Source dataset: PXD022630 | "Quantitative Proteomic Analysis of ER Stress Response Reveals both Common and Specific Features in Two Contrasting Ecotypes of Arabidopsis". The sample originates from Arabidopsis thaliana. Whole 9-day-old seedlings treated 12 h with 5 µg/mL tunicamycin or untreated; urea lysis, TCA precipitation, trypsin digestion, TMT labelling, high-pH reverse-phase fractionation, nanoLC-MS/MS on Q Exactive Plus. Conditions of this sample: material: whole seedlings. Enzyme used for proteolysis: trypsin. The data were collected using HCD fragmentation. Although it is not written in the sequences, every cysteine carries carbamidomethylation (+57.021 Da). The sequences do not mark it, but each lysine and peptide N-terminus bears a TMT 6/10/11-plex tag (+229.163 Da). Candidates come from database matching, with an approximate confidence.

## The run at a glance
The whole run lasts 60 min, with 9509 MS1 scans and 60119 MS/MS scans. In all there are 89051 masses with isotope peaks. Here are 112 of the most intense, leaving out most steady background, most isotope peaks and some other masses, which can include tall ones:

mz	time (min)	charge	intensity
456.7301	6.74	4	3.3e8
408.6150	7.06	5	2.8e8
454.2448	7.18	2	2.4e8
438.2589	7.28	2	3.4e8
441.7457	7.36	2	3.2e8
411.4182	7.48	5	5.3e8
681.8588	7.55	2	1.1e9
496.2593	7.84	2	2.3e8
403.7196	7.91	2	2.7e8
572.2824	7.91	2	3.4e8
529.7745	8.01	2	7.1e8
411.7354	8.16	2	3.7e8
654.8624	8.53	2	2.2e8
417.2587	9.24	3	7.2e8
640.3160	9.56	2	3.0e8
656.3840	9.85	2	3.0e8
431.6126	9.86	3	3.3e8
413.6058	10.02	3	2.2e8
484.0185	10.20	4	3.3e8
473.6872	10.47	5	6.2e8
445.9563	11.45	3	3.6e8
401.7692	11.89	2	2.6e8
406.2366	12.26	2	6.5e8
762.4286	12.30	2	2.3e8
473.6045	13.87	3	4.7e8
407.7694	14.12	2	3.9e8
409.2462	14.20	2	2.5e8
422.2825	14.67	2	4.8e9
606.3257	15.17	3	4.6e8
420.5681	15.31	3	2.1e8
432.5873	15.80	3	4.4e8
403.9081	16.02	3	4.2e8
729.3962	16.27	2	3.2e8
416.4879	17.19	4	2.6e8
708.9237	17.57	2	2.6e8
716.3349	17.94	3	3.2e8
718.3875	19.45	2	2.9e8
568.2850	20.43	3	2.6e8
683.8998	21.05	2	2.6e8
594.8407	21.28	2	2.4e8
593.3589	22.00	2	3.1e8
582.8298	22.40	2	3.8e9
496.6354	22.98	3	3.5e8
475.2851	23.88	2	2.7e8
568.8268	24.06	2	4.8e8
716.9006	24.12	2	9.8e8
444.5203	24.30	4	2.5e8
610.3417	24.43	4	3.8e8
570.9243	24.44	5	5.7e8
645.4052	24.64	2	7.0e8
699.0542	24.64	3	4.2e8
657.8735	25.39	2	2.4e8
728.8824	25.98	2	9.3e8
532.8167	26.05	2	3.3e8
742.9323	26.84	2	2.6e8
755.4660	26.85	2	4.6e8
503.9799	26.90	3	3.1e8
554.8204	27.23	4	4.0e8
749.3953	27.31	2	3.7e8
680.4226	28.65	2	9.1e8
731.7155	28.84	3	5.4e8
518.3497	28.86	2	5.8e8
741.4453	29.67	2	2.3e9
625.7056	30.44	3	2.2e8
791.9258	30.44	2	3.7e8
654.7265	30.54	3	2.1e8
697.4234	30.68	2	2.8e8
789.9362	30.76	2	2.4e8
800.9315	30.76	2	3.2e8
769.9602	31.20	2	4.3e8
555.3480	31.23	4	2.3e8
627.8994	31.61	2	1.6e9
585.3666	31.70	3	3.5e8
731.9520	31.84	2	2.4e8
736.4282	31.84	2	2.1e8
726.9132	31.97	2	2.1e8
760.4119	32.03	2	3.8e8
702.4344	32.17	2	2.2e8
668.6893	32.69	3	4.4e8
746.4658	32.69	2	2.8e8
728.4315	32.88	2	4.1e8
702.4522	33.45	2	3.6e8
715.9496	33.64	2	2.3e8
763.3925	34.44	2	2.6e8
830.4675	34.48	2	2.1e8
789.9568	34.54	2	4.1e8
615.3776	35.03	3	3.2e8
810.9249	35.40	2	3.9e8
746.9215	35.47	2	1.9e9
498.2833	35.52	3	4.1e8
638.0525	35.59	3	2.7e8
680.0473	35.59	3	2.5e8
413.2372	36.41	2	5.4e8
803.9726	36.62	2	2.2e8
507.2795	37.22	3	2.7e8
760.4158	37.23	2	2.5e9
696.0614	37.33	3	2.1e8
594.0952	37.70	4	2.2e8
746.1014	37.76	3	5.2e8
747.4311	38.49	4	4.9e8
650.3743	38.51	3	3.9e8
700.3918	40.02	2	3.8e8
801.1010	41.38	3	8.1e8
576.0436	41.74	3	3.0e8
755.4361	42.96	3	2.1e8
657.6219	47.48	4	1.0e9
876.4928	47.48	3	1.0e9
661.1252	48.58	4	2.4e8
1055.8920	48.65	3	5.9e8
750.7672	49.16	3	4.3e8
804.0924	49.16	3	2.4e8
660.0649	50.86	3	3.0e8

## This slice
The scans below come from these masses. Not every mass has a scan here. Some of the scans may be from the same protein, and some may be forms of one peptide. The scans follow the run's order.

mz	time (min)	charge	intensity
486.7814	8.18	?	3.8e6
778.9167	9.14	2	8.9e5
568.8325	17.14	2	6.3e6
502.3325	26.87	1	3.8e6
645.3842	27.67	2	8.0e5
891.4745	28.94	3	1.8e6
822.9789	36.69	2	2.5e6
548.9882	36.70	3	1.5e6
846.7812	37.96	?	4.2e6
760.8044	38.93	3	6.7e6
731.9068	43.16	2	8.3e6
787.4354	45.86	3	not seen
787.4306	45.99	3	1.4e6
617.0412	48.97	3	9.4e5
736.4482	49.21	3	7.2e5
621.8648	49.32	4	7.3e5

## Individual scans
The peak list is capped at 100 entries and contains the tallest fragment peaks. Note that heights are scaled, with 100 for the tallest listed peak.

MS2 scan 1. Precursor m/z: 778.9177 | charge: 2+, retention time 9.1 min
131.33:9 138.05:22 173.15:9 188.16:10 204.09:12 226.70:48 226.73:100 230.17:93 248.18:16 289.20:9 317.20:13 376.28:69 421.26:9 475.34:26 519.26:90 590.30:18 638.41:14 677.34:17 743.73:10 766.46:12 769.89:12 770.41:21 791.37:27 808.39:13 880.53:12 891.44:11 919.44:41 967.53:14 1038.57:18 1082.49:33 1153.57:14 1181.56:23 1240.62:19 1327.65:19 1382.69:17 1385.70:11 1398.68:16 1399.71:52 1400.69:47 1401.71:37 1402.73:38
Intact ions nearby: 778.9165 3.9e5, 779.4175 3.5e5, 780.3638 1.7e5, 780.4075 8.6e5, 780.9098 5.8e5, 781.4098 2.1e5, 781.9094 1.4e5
Matched peaks: y1 at 376.28, y2 at 475.34, y3 at 638.41, y4 at 766.46, y5 at 880.53, y6 at 967.53, y7 at 1038.57, y9 at 1240.62, b1 at 317.20, b3 at 519.26, b4 at 590.30, b5 at 677.34, b6 at 791.37, b7 at 919.44, b8 at 1082.49, b9 at 1181.56, a1 at 289.20, a7 at 891.44, a9 at 1153.57, parent-H2O++ at 769.89, parent-NH3++ at 770.41, cleaved tag at 230.17
Best match: SSDASNQYVK 0.99
From: Exportin-4 (At3g04490, A0A1I9LPW2)

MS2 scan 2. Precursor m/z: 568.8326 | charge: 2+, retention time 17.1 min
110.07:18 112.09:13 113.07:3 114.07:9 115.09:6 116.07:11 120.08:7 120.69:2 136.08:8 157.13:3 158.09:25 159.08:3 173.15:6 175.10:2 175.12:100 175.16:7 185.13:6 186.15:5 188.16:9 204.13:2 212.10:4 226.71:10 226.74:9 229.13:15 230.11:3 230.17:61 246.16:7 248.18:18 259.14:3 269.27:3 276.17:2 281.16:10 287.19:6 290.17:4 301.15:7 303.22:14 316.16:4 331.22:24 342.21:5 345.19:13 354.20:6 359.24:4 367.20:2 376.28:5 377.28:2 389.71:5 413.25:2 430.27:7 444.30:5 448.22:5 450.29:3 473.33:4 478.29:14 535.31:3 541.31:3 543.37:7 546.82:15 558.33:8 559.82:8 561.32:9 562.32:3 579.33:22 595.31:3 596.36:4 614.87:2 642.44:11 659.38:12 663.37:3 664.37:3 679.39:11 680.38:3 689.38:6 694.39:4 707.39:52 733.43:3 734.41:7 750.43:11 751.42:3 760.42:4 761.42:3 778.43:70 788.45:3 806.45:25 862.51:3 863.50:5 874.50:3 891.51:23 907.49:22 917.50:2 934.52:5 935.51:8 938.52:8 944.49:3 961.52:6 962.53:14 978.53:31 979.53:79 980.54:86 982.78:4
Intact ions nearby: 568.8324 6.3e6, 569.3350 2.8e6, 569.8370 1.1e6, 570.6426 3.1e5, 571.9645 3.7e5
Matched peaks: y1 at 175.12, y2 at 246.16, y3 at 359.24, y4 at 430.27, y5 at 558.33, y6 at 659.38, y7 at 806.45, b1 at 331.22, b2 at 478.29, b3 at 579.33, b4 at 707.39, b5 at 778.43, b6 at 891.51, b7 at 962.53, y1-NH3 at 158.09, y2-NH3 at 229.13, y3-NH3 at 342.21, y4-NH3 at 413.25, y5-NH3 at 541.31, y7-H2O at 788.45, b3-H2O at 561.32, b4-H2O at 689.38, b5-H2O at 760.42, a1 at 303.22, a2 at 450.29, a4 at 679.39, a5 at 750.43, parent-H2O++ at 559.82, int. AL-CO at 157.13, int. AL at 185.13, int. TQ-H2O at 212.10, int. TQ at 230.11, int. TQA at 301.15, int. FTQA at 448.22, imm(R-NH3) at 112.09, imm(F) at 120.08, cleaved tag at 230.17, a5 isotope at 751.42, b5-H2O isotope at 761.42
Best match: TFTQALAR 0.99
From: SCY1-like protein 2 B (SCYL2B, Q9C9H8)

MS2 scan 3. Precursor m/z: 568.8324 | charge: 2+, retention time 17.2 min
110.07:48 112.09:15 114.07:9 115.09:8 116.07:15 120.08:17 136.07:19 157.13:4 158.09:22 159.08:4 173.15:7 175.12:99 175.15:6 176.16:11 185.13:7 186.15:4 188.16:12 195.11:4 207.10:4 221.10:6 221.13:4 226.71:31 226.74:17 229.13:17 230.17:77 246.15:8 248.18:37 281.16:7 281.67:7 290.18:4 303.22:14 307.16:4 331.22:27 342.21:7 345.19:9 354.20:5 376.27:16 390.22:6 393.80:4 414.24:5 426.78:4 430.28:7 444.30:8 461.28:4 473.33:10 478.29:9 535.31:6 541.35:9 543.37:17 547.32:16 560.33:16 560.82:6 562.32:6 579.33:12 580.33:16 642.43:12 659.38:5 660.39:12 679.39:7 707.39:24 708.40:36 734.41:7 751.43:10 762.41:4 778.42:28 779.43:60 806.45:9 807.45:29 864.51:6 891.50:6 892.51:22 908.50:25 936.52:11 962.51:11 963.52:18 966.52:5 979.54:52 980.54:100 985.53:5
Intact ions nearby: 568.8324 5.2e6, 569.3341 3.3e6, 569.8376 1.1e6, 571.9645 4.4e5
The same precursor as scan 2 and at about the same time. Shared peaks include scan 2's b4, b5, b6, y1, y2, y4, y6 and y7.
Matched peaks: y1 at 175.12, y2 at 246.15, y4 at 430.28, y6 at 659.38, y7 at 806.45, b1 at 331.22, b2 at 478.29, b3 at 579.33, b4 at 707.39, b5 at 778.42, b6 at 891.50, y1-NH3 at 158.09, y2-NH3 at 229.13, y3-NH3 at 342.21, a1 at 303.22, a4 at 679.39, parent-NH3++ at 560.33, imm(R-NH3) at 112.09, imm(F) at 120.08, cleaved tag at 230.17
Best match: TFTQALAR 0.99
From: SCY1-like protein 2 B (SCYL2B, Q9C9H8)

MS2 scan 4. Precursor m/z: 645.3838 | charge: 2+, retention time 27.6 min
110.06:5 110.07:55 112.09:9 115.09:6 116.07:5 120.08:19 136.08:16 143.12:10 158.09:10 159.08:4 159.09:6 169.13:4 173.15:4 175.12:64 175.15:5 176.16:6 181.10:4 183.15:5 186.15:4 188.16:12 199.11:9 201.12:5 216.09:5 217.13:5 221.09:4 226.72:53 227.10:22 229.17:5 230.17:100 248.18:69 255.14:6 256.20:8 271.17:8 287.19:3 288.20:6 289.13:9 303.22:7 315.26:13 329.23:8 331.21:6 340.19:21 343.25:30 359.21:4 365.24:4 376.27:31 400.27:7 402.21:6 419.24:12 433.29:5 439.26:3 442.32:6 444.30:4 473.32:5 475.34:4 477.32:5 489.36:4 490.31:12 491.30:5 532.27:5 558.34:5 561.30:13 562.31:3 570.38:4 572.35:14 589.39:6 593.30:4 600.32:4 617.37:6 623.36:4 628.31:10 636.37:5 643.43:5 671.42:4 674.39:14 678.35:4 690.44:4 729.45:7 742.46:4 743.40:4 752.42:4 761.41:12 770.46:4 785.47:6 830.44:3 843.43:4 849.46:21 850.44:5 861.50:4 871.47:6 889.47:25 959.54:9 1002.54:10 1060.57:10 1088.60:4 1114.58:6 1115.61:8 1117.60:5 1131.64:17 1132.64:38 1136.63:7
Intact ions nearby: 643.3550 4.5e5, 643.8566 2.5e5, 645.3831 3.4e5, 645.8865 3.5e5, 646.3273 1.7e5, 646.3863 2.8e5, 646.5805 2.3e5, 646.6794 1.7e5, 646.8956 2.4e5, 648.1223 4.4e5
Matched peaks: y1 at 175.12, y2 at 288.20, y6 at 729.45, y6++ at 365.24, y8 at 959.54, b1 at 331.21, b3 at 561.30, b4 at 674.39, b5 at 761.41, b6 at 889.47, b7 at 1002.54, y1-NH3 at 158.09, y2-NH3 at 271.17, b5-H2O at 743.40, b6-H2O at 871.47, a1 at 303.22, parent-H2O++ at 636.37, imm(R-NH3) at 112.09, cleaved tag at 230.17
Best match: TTELSQILR 0.90
From: Potassium channel KAT1 (KAT1, Q39128) (or a close relative)

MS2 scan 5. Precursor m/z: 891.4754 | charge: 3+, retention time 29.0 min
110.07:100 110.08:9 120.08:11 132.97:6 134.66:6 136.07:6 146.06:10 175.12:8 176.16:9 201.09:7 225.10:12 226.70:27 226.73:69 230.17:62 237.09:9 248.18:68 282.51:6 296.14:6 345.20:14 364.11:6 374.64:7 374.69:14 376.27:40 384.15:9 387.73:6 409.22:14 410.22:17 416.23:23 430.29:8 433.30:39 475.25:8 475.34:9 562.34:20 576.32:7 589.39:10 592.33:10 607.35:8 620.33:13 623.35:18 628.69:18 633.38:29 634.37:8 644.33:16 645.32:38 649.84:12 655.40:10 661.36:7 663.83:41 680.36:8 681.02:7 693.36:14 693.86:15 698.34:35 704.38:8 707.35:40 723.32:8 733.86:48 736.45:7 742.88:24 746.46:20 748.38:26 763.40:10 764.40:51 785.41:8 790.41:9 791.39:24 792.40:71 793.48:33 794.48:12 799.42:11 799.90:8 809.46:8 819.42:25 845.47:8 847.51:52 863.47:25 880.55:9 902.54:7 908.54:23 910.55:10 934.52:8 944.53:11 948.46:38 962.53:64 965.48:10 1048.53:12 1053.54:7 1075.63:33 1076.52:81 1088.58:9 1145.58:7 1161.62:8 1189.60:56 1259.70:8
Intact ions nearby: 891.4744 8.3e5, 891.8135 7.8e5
Matched peaks: y1 at 376.27, y2 at 433.30, y3 at 562.34, y4 at 633.38, y5 at 746.46, y6 at 847.51, y7 at 962.53, y8 at 1075.63, b3 at 620.33, b4 at 748.38, b5 at 819.42, b6 at 948.46, b7 at 1076.52, b8 at 1189.60, b9++ at 663.83, b10++ at 707.35, b11++ at 742.88, b12++ at 799.42, y7-H2O at 944.53, b10-H2O++ at 698.34, b11-H2O++ at 733.86, b12-H2O++ at 790.41, a3 at 592.33, a7 at 1048.53, a8 at 1161.62, int. AE at 201.09, int. HS at 225.10, int. HSA at 296.14, int. IHSA at 409.22, imm(H) at 110.07, imm(F) at 120.08, cleaved tag at 230.17, y4 isotope at 634.37
Best match: FNEQAEQIHSAIIN[+0.9840]TIAEGK 0.99
From: adenosine kinase (AT9943_LOCUS18202, A0A7G2F5E9)

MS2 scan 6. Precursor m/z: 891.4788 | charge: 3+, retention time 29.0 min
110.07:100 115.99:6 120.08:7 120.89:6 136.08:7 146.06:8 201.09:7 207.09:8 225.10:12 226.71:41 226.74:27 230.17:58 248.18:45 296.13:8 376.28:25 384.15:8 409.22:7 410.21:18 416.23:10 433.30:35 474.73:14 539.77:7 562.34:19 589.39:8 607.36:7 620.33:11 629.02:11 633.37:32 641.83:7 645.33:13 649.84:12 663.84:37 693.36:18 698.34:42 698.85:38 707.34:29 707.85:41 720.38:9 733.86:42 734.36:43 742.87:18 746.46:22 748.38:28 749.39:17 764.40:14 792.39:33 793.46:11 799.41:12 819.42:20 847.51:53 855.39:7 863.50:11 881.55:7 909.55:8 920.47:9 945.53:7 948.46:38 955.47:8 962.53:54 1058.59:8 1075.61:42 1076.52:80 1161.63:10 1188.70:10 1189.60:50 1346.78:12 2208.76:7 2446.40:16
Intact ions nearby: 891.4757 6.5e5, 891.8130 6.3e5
The same precursor as scan 5 and at about the same time. Shared peaks include that scan's y1, y2, y3, y4, y5, y6, y7 and y8.
Matched peaks: y1 at 376.28, y2 at 433.30, y3 at 562.34, y4 at 633.37, y5 at 746.46, y6 at 847.51, y7 at 962.53, y8 at 1075.61, y9 at 1188.70, y11 at 1346.78, b3 at 620.33, b4 at 748.38, b5 at 819.42, b6 at 948.46, b7 at 1076.52, b8 at 1189.60, b9++ at 663.84, b10++ at 707.34, b11++ at 742.87, b12++ at 799.41, y8-NH3 at 1058.59, b10-H2O++ at 698.34, b11-H2O++ at 733.86, b11-NH3++ at 734.36, b15-NH3++ at 955.47, a4 at 720.38, a6 at 920.47, int. AE at 201.09, int. HS-H2O at 207.09, int. HS at 225.10, int. HSA at 296.13, int. IHSA at 409.22, imm(H) at 110.07, imm(F) at 120.08, cleaved tag at 230.17, b10-H2O++ isotope at 698.85, b10++ isotope at 707.85, b4 isotope at 749.39
Best match: FNEQAEQIHSAIIN[+0.9840]TIAEGK 0.99
From: adenosine kinase (AT9943_LOCUS18202, A0A7G2F5E9)

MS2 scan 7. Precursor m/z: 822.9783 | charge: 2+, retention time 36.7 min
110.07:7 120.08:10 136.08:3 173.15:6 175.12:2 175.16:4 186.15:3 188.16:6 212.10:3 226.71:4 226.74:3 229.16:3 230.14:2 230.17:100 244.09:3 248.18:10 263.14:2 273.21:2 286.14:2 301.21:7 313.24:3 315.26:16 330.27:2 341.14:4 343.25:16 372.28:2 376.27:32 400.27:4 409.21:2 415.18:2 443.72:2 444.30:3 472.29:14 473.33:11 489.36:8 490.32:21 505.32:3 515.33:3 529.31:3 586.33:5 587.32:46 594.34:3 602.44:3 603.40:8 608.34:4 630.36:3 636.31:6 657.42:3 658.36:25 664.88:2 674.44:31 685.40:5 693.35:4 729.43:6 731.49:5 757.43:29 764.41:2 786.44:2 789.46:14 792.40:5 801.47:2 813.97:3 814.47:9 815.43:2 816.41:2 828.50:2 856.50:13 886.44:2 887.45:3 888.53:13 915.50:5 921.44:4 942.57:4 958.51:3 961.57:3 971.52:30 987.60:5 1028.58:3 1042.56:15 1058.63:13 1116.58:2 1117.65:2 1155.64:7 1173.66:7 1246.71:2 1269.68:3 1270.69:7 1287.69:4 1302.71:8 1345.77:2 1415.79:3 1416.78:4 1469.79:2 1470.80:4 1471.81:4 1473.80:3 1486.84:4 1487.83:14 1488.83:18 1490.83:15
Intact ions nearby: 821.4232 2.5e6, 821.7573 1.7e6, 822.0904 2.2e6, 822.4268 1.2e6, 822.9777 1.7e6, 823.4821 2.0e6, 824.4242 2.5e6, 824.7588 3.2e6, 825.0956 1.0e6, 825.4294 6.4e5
Matched peaks: y1 at 376.27, y2 at 490.32, y3 at 603.40, y4 at 674.44, y5 at 789.46, y6 at 888.53, y7 at 987.60, y8 at 1058.63, y9 at 1173.66, y10 at 1302.71, b1 at 343.25, b2 at 472.29, b3 at 587.32, b4 at 658.36, b5 at 757.43, b6 at 856.50, b7 at 971.52, b8 at 1042.56, b9 at 1155.64, b10 at 1269.68, a1 at 315.26, a2 at 444.30, a4 at 630.36, a5 at 729.43, a6 at 828.50, parent-H2O++ at 813.97, int. DAV at 286.14, int. EDAV at 415.18, cleaved tag at 230.17
Best match: IEDAVVDALNK 0.99
From: 3-isopropylmalate dehydrogenase 1, chloroplastic (IMDH1, Q9FMT1) (or a close relative)

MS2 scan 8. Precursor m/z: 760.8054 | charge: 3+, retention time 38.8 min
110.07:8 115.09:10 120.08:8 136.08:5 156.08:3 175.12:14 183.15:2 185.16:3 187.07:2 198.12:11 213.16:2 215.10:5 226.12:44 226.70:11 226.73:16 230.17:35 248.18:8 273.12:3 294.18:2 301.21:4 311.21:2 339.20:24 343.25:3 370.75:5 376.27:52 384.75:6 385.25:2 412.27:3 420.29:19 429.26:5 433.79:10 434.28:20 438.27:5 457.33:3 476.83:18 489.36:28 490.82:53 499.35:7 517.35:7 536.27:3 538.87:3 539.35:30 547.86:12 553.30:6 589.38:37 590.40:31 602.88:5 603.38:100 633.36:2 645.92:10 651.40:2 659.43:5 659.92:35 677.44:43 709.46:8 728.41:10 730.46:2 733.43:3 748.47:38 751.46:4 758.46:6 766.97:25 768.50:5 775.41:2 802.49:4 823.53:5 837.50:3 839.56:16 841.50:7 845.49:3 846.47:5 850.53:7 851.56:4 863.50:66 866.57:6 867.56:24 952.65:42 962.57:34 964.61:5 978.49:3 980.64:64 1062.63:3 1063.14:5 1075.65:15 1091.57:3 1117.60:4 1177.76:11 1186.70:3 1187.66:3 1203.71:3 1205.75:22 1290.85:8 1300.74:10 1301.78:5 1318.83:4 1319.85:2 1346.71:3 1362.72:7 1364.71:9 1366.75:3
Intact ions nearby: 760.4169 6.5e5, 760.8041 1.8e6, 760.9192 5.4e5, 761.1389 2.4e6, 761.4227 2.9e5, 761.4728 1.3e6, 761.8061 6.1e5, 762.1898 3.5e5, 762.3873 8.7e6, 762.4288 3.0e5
Matched peaks: y1 at 376.27, y2 at 489.36, y3 at 590.40, y4 at 677.44, y5 at 748.47, y6 at 863.50, y7 at 962.57, y8 at 1075.65, y9 at 1203.71, b1 at 343.25, b2 at 499.35, b5 at 768.50, b5++ at 384.75, b6 at 867.56, b6++ at 434.28, b7 at 980.64, b7++ at 490.82, b8++ at 539.35, b9 at 1205.75, b9++ at 603.38, b10 at 1318.83, b10++ at 659.92, b11++ at 709.46, b12++ at 766.97, b13++ at 802.49, y4-H2O at 659.43, y5-H2O at 730.46, y6-H2O at 845.49, y6-NH3 at 846.47, b5-NH3 at 751.46, b6-NH3 at 850.53, b12-NH3++ at 758.46, a6 at 839.56, a7 at 952.65, a9 at 1177.76, a10 at 1290.85, int. VL-CO at 185.16, int. DA at 187.07, int. PQ-CO at 198.12, int. VL at 213.16, int. VD at 215.10, int. PQ at 226.12, int. LPQ at 339.20, int. ATVL at 385.25, int. VLPQ at 438.27, int. PQLVD at 553.30, cleaved tag at 230.17, b10 isotope at 1319.85
Best match: LRPATVLPQLVDASTLK 0.99
From: 3-isopropylmalate dehydrogenase 1, chloroplastic (IMDH1, Q9FMT1) (or a close relative)

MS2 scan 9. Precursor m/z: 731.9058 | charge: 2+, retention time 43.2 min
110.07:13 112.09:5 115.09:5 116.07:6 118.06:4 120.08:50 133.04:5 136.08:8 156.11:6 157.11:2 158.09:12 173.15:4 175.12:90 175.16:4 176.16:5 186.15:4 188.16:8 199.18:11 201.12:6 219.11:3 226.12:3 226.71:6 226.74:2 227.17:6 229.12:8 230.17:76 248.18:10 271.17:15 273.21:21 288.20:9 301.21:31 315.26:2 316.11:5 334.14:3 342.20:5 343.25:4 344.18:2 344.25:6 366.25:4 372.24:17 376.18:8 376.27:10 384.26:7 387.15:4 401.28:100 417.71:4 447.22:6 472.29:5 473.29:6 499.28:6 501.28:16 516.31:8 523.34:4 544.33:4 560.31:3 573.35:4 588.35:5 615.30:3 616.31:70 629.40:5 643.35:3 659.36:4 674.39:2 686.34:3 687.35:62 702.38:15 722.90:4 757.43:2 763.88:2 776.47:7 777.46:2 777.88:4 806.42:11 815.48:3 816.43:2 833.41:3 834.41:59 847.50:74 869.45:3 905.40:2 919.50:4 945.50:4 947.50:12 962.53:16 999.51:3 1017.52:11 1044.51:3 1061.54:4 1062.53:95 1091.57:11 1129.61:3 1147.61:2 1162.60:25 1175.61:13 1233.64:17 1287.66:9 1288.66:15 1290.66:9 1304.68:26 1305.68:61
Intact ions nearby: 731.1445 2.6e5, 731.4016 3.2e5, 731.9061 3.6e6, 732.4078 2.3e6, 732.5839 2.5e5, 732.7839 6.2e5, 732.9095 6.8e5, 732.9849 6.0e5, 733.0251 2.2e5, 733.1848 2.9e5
Matched peaks: y1 at 175.12, y2 at 288.20, y3 at 401.28, y4 at 516.31, y5 at 629.40, y6 at 776.47, y7 at 847.50, y8 at 962.53, y9 at 1091.57, y10 at 1162.60, b1 at 301.21, b2 at 372.24, b3 at 501.28, b4 at 616.31, b5 at 687.35, b6 at 834.41, b7 at 947.50, b8 at 1062.53, b9 at 1175.61, y1-H2O at 157.11, y1-NH3 at 158.09, y2-NH3 at 271.17, y3-NH3 at 384.26, y4-NH3 at 499.28, y8-NH3 at 945.50, b8-H2O at 1044.51, a1 at 273.21, a2 at 344.25, a3 at 473.29, a5 at 659.36, a6 at 806.42, a7 at 919.50, a9 at 1147.61, parent-H2O++ at 722.90, int. LI-CO at 199.18, int. LD-CO at 201.12, int. AF at 219.11, int. LI at 227.17, int. LD at 229.12, int. AED at 316.11, int. DAF at 334.14, int. LDL at 342.20, int. FLD at 376.18, int. AEDA at 387.15, int. DAFL at 447.22, imm(R-NH3) at 112.09, imm(F) at 120.08, cleaved tag at 230.17, y6 isotope at 777.46
Best match: AAEDAFLDLIR 0.99
From: SCY1-like protein 2 B (SCYL2B, Q9C9H8) (or a close relative)
Probable co-eluting peptide: LDGQPELFIHIIPDK [z=3] - y1 at 376.27, y3 at 588.35, b4 at 643.35, b6 at 869.45, b8 at 1129.61

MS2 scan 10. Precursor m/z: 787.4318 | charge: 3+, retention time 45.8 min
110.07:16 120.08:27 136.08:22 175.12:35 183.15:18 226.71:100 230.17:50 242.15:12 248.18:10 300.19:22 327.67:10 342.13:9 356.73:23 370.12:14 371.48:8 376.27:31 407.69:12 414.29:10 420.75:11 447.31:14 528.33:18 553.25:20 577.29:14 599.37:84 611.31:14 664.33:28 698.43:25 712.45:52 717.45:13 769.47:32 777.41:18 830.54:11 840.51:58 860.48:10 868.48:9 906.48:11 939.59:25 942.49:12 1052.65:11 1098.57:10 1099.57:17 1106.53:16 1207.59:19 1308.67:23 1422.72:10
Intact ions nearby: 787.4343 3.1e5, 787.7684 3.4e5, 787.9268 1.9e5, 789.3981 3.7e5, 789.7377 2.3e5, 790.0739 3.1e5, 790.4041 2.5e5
Matched peaks: y1 at 175.12, y5 at 577.29, y6 at 664.33, y7 at 777.41, y10 at 1106.53, y11 at 1207.59, b2 at 414.29, b3 at 528.33, b4 at 599.37, b5 at 712.45, b6 at 840.51, b7 at 939.59, b8 at 1052.65, int. LQ at 242.15, cleaved tag at 230.17
Best match: LANALQVLTTSNQLSSSLDR 0.99
From: Exportin-4 (At3g04490, A0A1I9LPW2)

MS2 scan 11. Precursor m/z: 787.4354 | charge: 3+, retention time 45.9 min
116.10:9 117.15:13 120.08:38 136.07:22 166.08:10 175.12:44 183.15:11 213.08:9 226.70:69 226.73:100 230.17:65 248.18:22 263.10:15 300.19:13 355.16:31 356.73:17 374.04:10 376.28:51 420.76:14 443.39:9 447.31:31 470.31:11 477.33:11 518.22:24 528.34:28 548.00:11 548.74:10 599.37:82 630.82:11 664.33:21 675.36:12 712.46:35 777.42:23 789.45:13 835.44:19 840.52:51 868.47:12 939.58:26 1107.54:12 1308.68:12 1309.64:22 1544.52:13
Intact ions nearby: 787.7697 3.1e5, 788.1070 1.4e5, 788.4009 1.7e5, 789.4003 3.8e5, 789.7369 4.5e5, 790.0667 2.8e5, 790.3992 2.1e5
The same precursor as scan 10 and at about the same time. Recurring here: scan 10's b3, b4, b5, b6, b7, y1, y6 and y7.
Matched peaks: y1 at 175.12, y6 at 664.33, y7 at 777.42, y12 at 1308.68, b3 at 528.34, b4 at 599.37, b5 at 712.46, b6 at 840.52, b7 at 939.58, cleaved tag at 230.17
Best match: LANALQVLTTSNQLSSSLDR 0.90
From: Exportin-4 (At3g04490, A0A1I9LPW2)

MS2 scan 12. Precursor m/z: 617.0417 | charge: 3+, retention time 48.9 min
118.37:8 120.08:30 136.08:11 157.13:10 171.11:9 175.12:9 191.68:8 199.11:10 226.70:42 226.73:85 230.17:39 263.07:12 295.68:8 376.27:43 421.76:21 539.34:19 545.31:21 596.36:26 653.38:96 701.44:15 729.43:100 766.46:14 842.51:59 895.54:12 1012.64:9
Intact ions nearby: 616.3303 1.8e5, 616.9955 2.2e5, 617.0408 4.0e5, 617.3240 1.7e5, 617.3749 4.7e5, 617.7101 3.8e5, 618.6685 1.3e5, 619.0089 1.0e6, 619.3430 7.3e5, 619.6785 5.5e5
Matched peaks: y1 at 376.27, y2 at 539.34, y3 at 596.36, y4 at 653.38, y5 at 766.46, b3 at 545.31, b5 at 729.43, b6 at 842.51, a5 at 701.44, int. LG at 171.11, imm(Y) at 136.08, cleaved tag at 230.17
Best match: LSDAILLGAIGGYK 0.99
From: 3-isopropylmalate dehydrogenase 1, chloroplastic (IMDH1, Q9FMT1)

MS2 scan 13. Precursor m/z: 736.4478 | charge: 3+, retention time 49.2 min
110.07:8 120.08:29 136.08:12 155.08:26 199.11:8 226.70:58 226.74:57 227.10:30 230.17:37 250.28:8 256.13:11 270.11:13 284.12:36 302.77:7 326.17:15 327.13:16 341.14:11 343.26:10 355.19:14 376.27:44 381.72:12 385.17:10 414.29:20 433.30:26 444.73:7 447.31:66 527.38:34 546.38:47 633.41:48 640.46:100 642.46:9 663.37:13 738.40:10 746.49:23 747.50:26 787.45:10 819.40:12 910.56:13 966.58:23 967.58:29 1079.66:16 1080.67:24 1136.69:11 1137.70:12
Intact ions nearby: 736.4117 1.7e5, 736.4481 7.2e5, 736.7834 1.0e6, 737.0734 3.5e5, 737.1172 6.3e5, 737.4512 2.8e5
Matched peaks: y1 at 376.27, y2 at 447.31, y3 at 546.38, y4 at 633.41, y5 at 746.49, b1 at 343.26, b2 at 414.29, b3 at 527.38, b4 at 640.46, b8 at 966.58, b9 at 1079.66, b10 at 1136.69, int. PG at 155.08, int. PE-CO at 199.11, int. PE at 227.10, int. PGD at 270.11, int. GPE at 284.12, int. PEV at 326.17, int. PGDG at 327.13, cleaved tag at 230.17, b10 isotope at 1137.70
Best match: IALLPGDGIGPEVISVAK 0.99
From: 3-isopropylmalate dehydrogenase 1, chloroplastic (IMDH1, Q9FMT1)

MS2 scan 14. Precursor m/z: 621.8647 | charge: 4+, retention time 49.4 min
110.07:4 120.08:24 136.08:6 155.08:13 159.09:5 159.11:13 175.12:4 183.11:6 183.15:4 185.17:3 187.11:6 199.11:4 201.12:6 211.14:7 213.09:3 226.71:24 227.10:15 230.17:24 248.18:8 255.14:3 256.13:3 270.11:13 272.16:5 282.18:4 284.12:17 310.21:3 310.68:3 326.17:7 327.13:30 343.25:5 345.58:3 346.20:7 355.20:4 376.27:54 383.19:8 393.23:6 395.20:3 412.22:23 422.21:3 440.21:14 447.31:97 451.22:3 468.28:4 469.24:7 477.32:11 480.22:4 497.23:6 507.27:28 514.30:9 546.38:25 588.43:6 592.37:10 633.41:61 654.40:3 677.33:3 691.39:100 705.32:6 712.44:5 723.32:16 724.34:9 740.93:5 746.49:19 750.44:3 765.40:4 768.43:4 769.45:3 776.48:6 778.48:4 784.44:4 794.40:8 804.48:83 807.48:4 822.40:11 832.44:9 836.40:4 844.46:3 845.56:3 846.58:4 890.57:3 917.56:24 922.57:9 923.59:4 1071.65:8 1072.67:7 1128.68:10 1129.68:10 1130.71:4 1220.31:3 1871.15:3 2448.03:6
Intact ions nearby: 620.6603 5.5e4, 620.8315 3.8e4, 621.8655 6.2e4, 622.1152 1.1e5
Against scan 13, this peptide measures about 277.11 Da heavier. Shared peaks include that scan's y1, y2, y3, y4 and y5. Moved by the same mass: that scan's b2 to 691.39 (b4 here), b3 to 804.48 (b5 here), b4 to 917.56 (b6 here).
Matched peaks: y1 at 376.27, y2 at 447.31, y3 at 546.38, y4 at 633.41, y5 at 746.49, y6 at 845.56, y9 at 1128.68, y14++ at 784.44, b1 at 393.23, b2 at 507.27, b4 at 691.39, b5 at 804.48, b6 at 917.56, a3 at 592.37, a5 at 776.48, int. PG at 155.08, int. SV-CO at 159.11, int. IS-H2O at 183.11, int. LP-CO at 183.15, int. SV at 187.11, int. PE-CO at 199.11, int. IS at 201.12, int. LP at 211.14, int. PE at 227.10, int. PGD at 270.11, int. GPE at 284.12, int. PEV at 326.17, int. PGDG at 327.13, int. LPGD at 383.19, int. PGDGI at 440.21, int. PGDGIG at 497.23, imm(Y) at 136.08, cleaved tag at 230.17, y9 isotope at 1129.68, y9 2nd isotope at 1130.71
Best match: YNIALLPGDGIGPEVISVAK 0.99
From: 3-isopropylmalate dehydrogenase 1, chloroplastic (IMDH1, Q9FMT1)

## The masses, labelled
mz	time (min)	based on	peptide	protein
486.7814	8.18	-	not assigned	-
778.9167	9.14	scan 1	SSDASNQYVK	Exportin-4 (A0A1I9LPW2)
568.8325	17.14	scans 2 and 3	TFTQALAR	SCYL2B
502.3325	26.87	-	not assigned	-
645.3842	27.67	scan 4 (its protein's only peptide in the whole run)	TTELSQILR	KAT1 (or a close relative) (rests on one peptide)
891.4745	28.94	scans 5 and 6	FNEQAEQIHSAIIN[+0.9840]TIAEGK	adenosine kinase (A0A7G2F5E9)
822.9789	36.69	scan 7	IEDAVVDALNK	IMDH1 (or a close relative)
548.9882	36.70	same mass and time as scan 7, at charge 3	IEDAVVDALNK	IMDH1 (or a close relative)
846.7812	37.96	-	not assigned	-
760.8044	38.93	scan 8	LRPATVLPQLVDASTLK	IMDH1 (or a close relative)
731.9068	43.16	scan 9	AAEDAFLDLIR	SCYL2B (or a close relative)
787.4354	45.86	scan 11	LANALQVLTTSNQLSSSLDR	Exportin-4 (A0A1I9LPW2)
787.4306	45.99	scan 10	LANALQVLTTSNQLSSSLDR	Exportin-4 (A0A1I9LPW2)
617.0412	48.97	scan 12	LSDAILLGAIGGYK	IMDH1
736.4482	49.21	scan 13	IALLPGDGIGPEVISVAK	IMDH1
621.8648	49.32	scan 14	YNIALLPGDGIGPEVISVAK	IMDH1

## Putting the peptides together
- Scans 1, 10 and 11: 2 peptides of Exportin-4 (At3g04490, A0A1I9LPW2). These scans cover residues 856-865 and 1213-1232 of its 1256 residues.
- Scans 2, 3 and 9: 2 peptides of SCY1-like protein 2 B (SCYL2B, Q9C9H8). These scans cover residues 7-14 and 95-105 of its 909 residues. 1 of the peptides could also come from a close relative.
- Scans 7, 8, 12, 13 and 14: 5 peptides of 3-isopropylmalate dehydrogenase 1, chloroplastic (IMDH1, Q9FMT1). These scans cover residues 47-66, 109-122, 149-165 and 363-373 of its 409 residues. 2 of the peptides could also come from a close relative.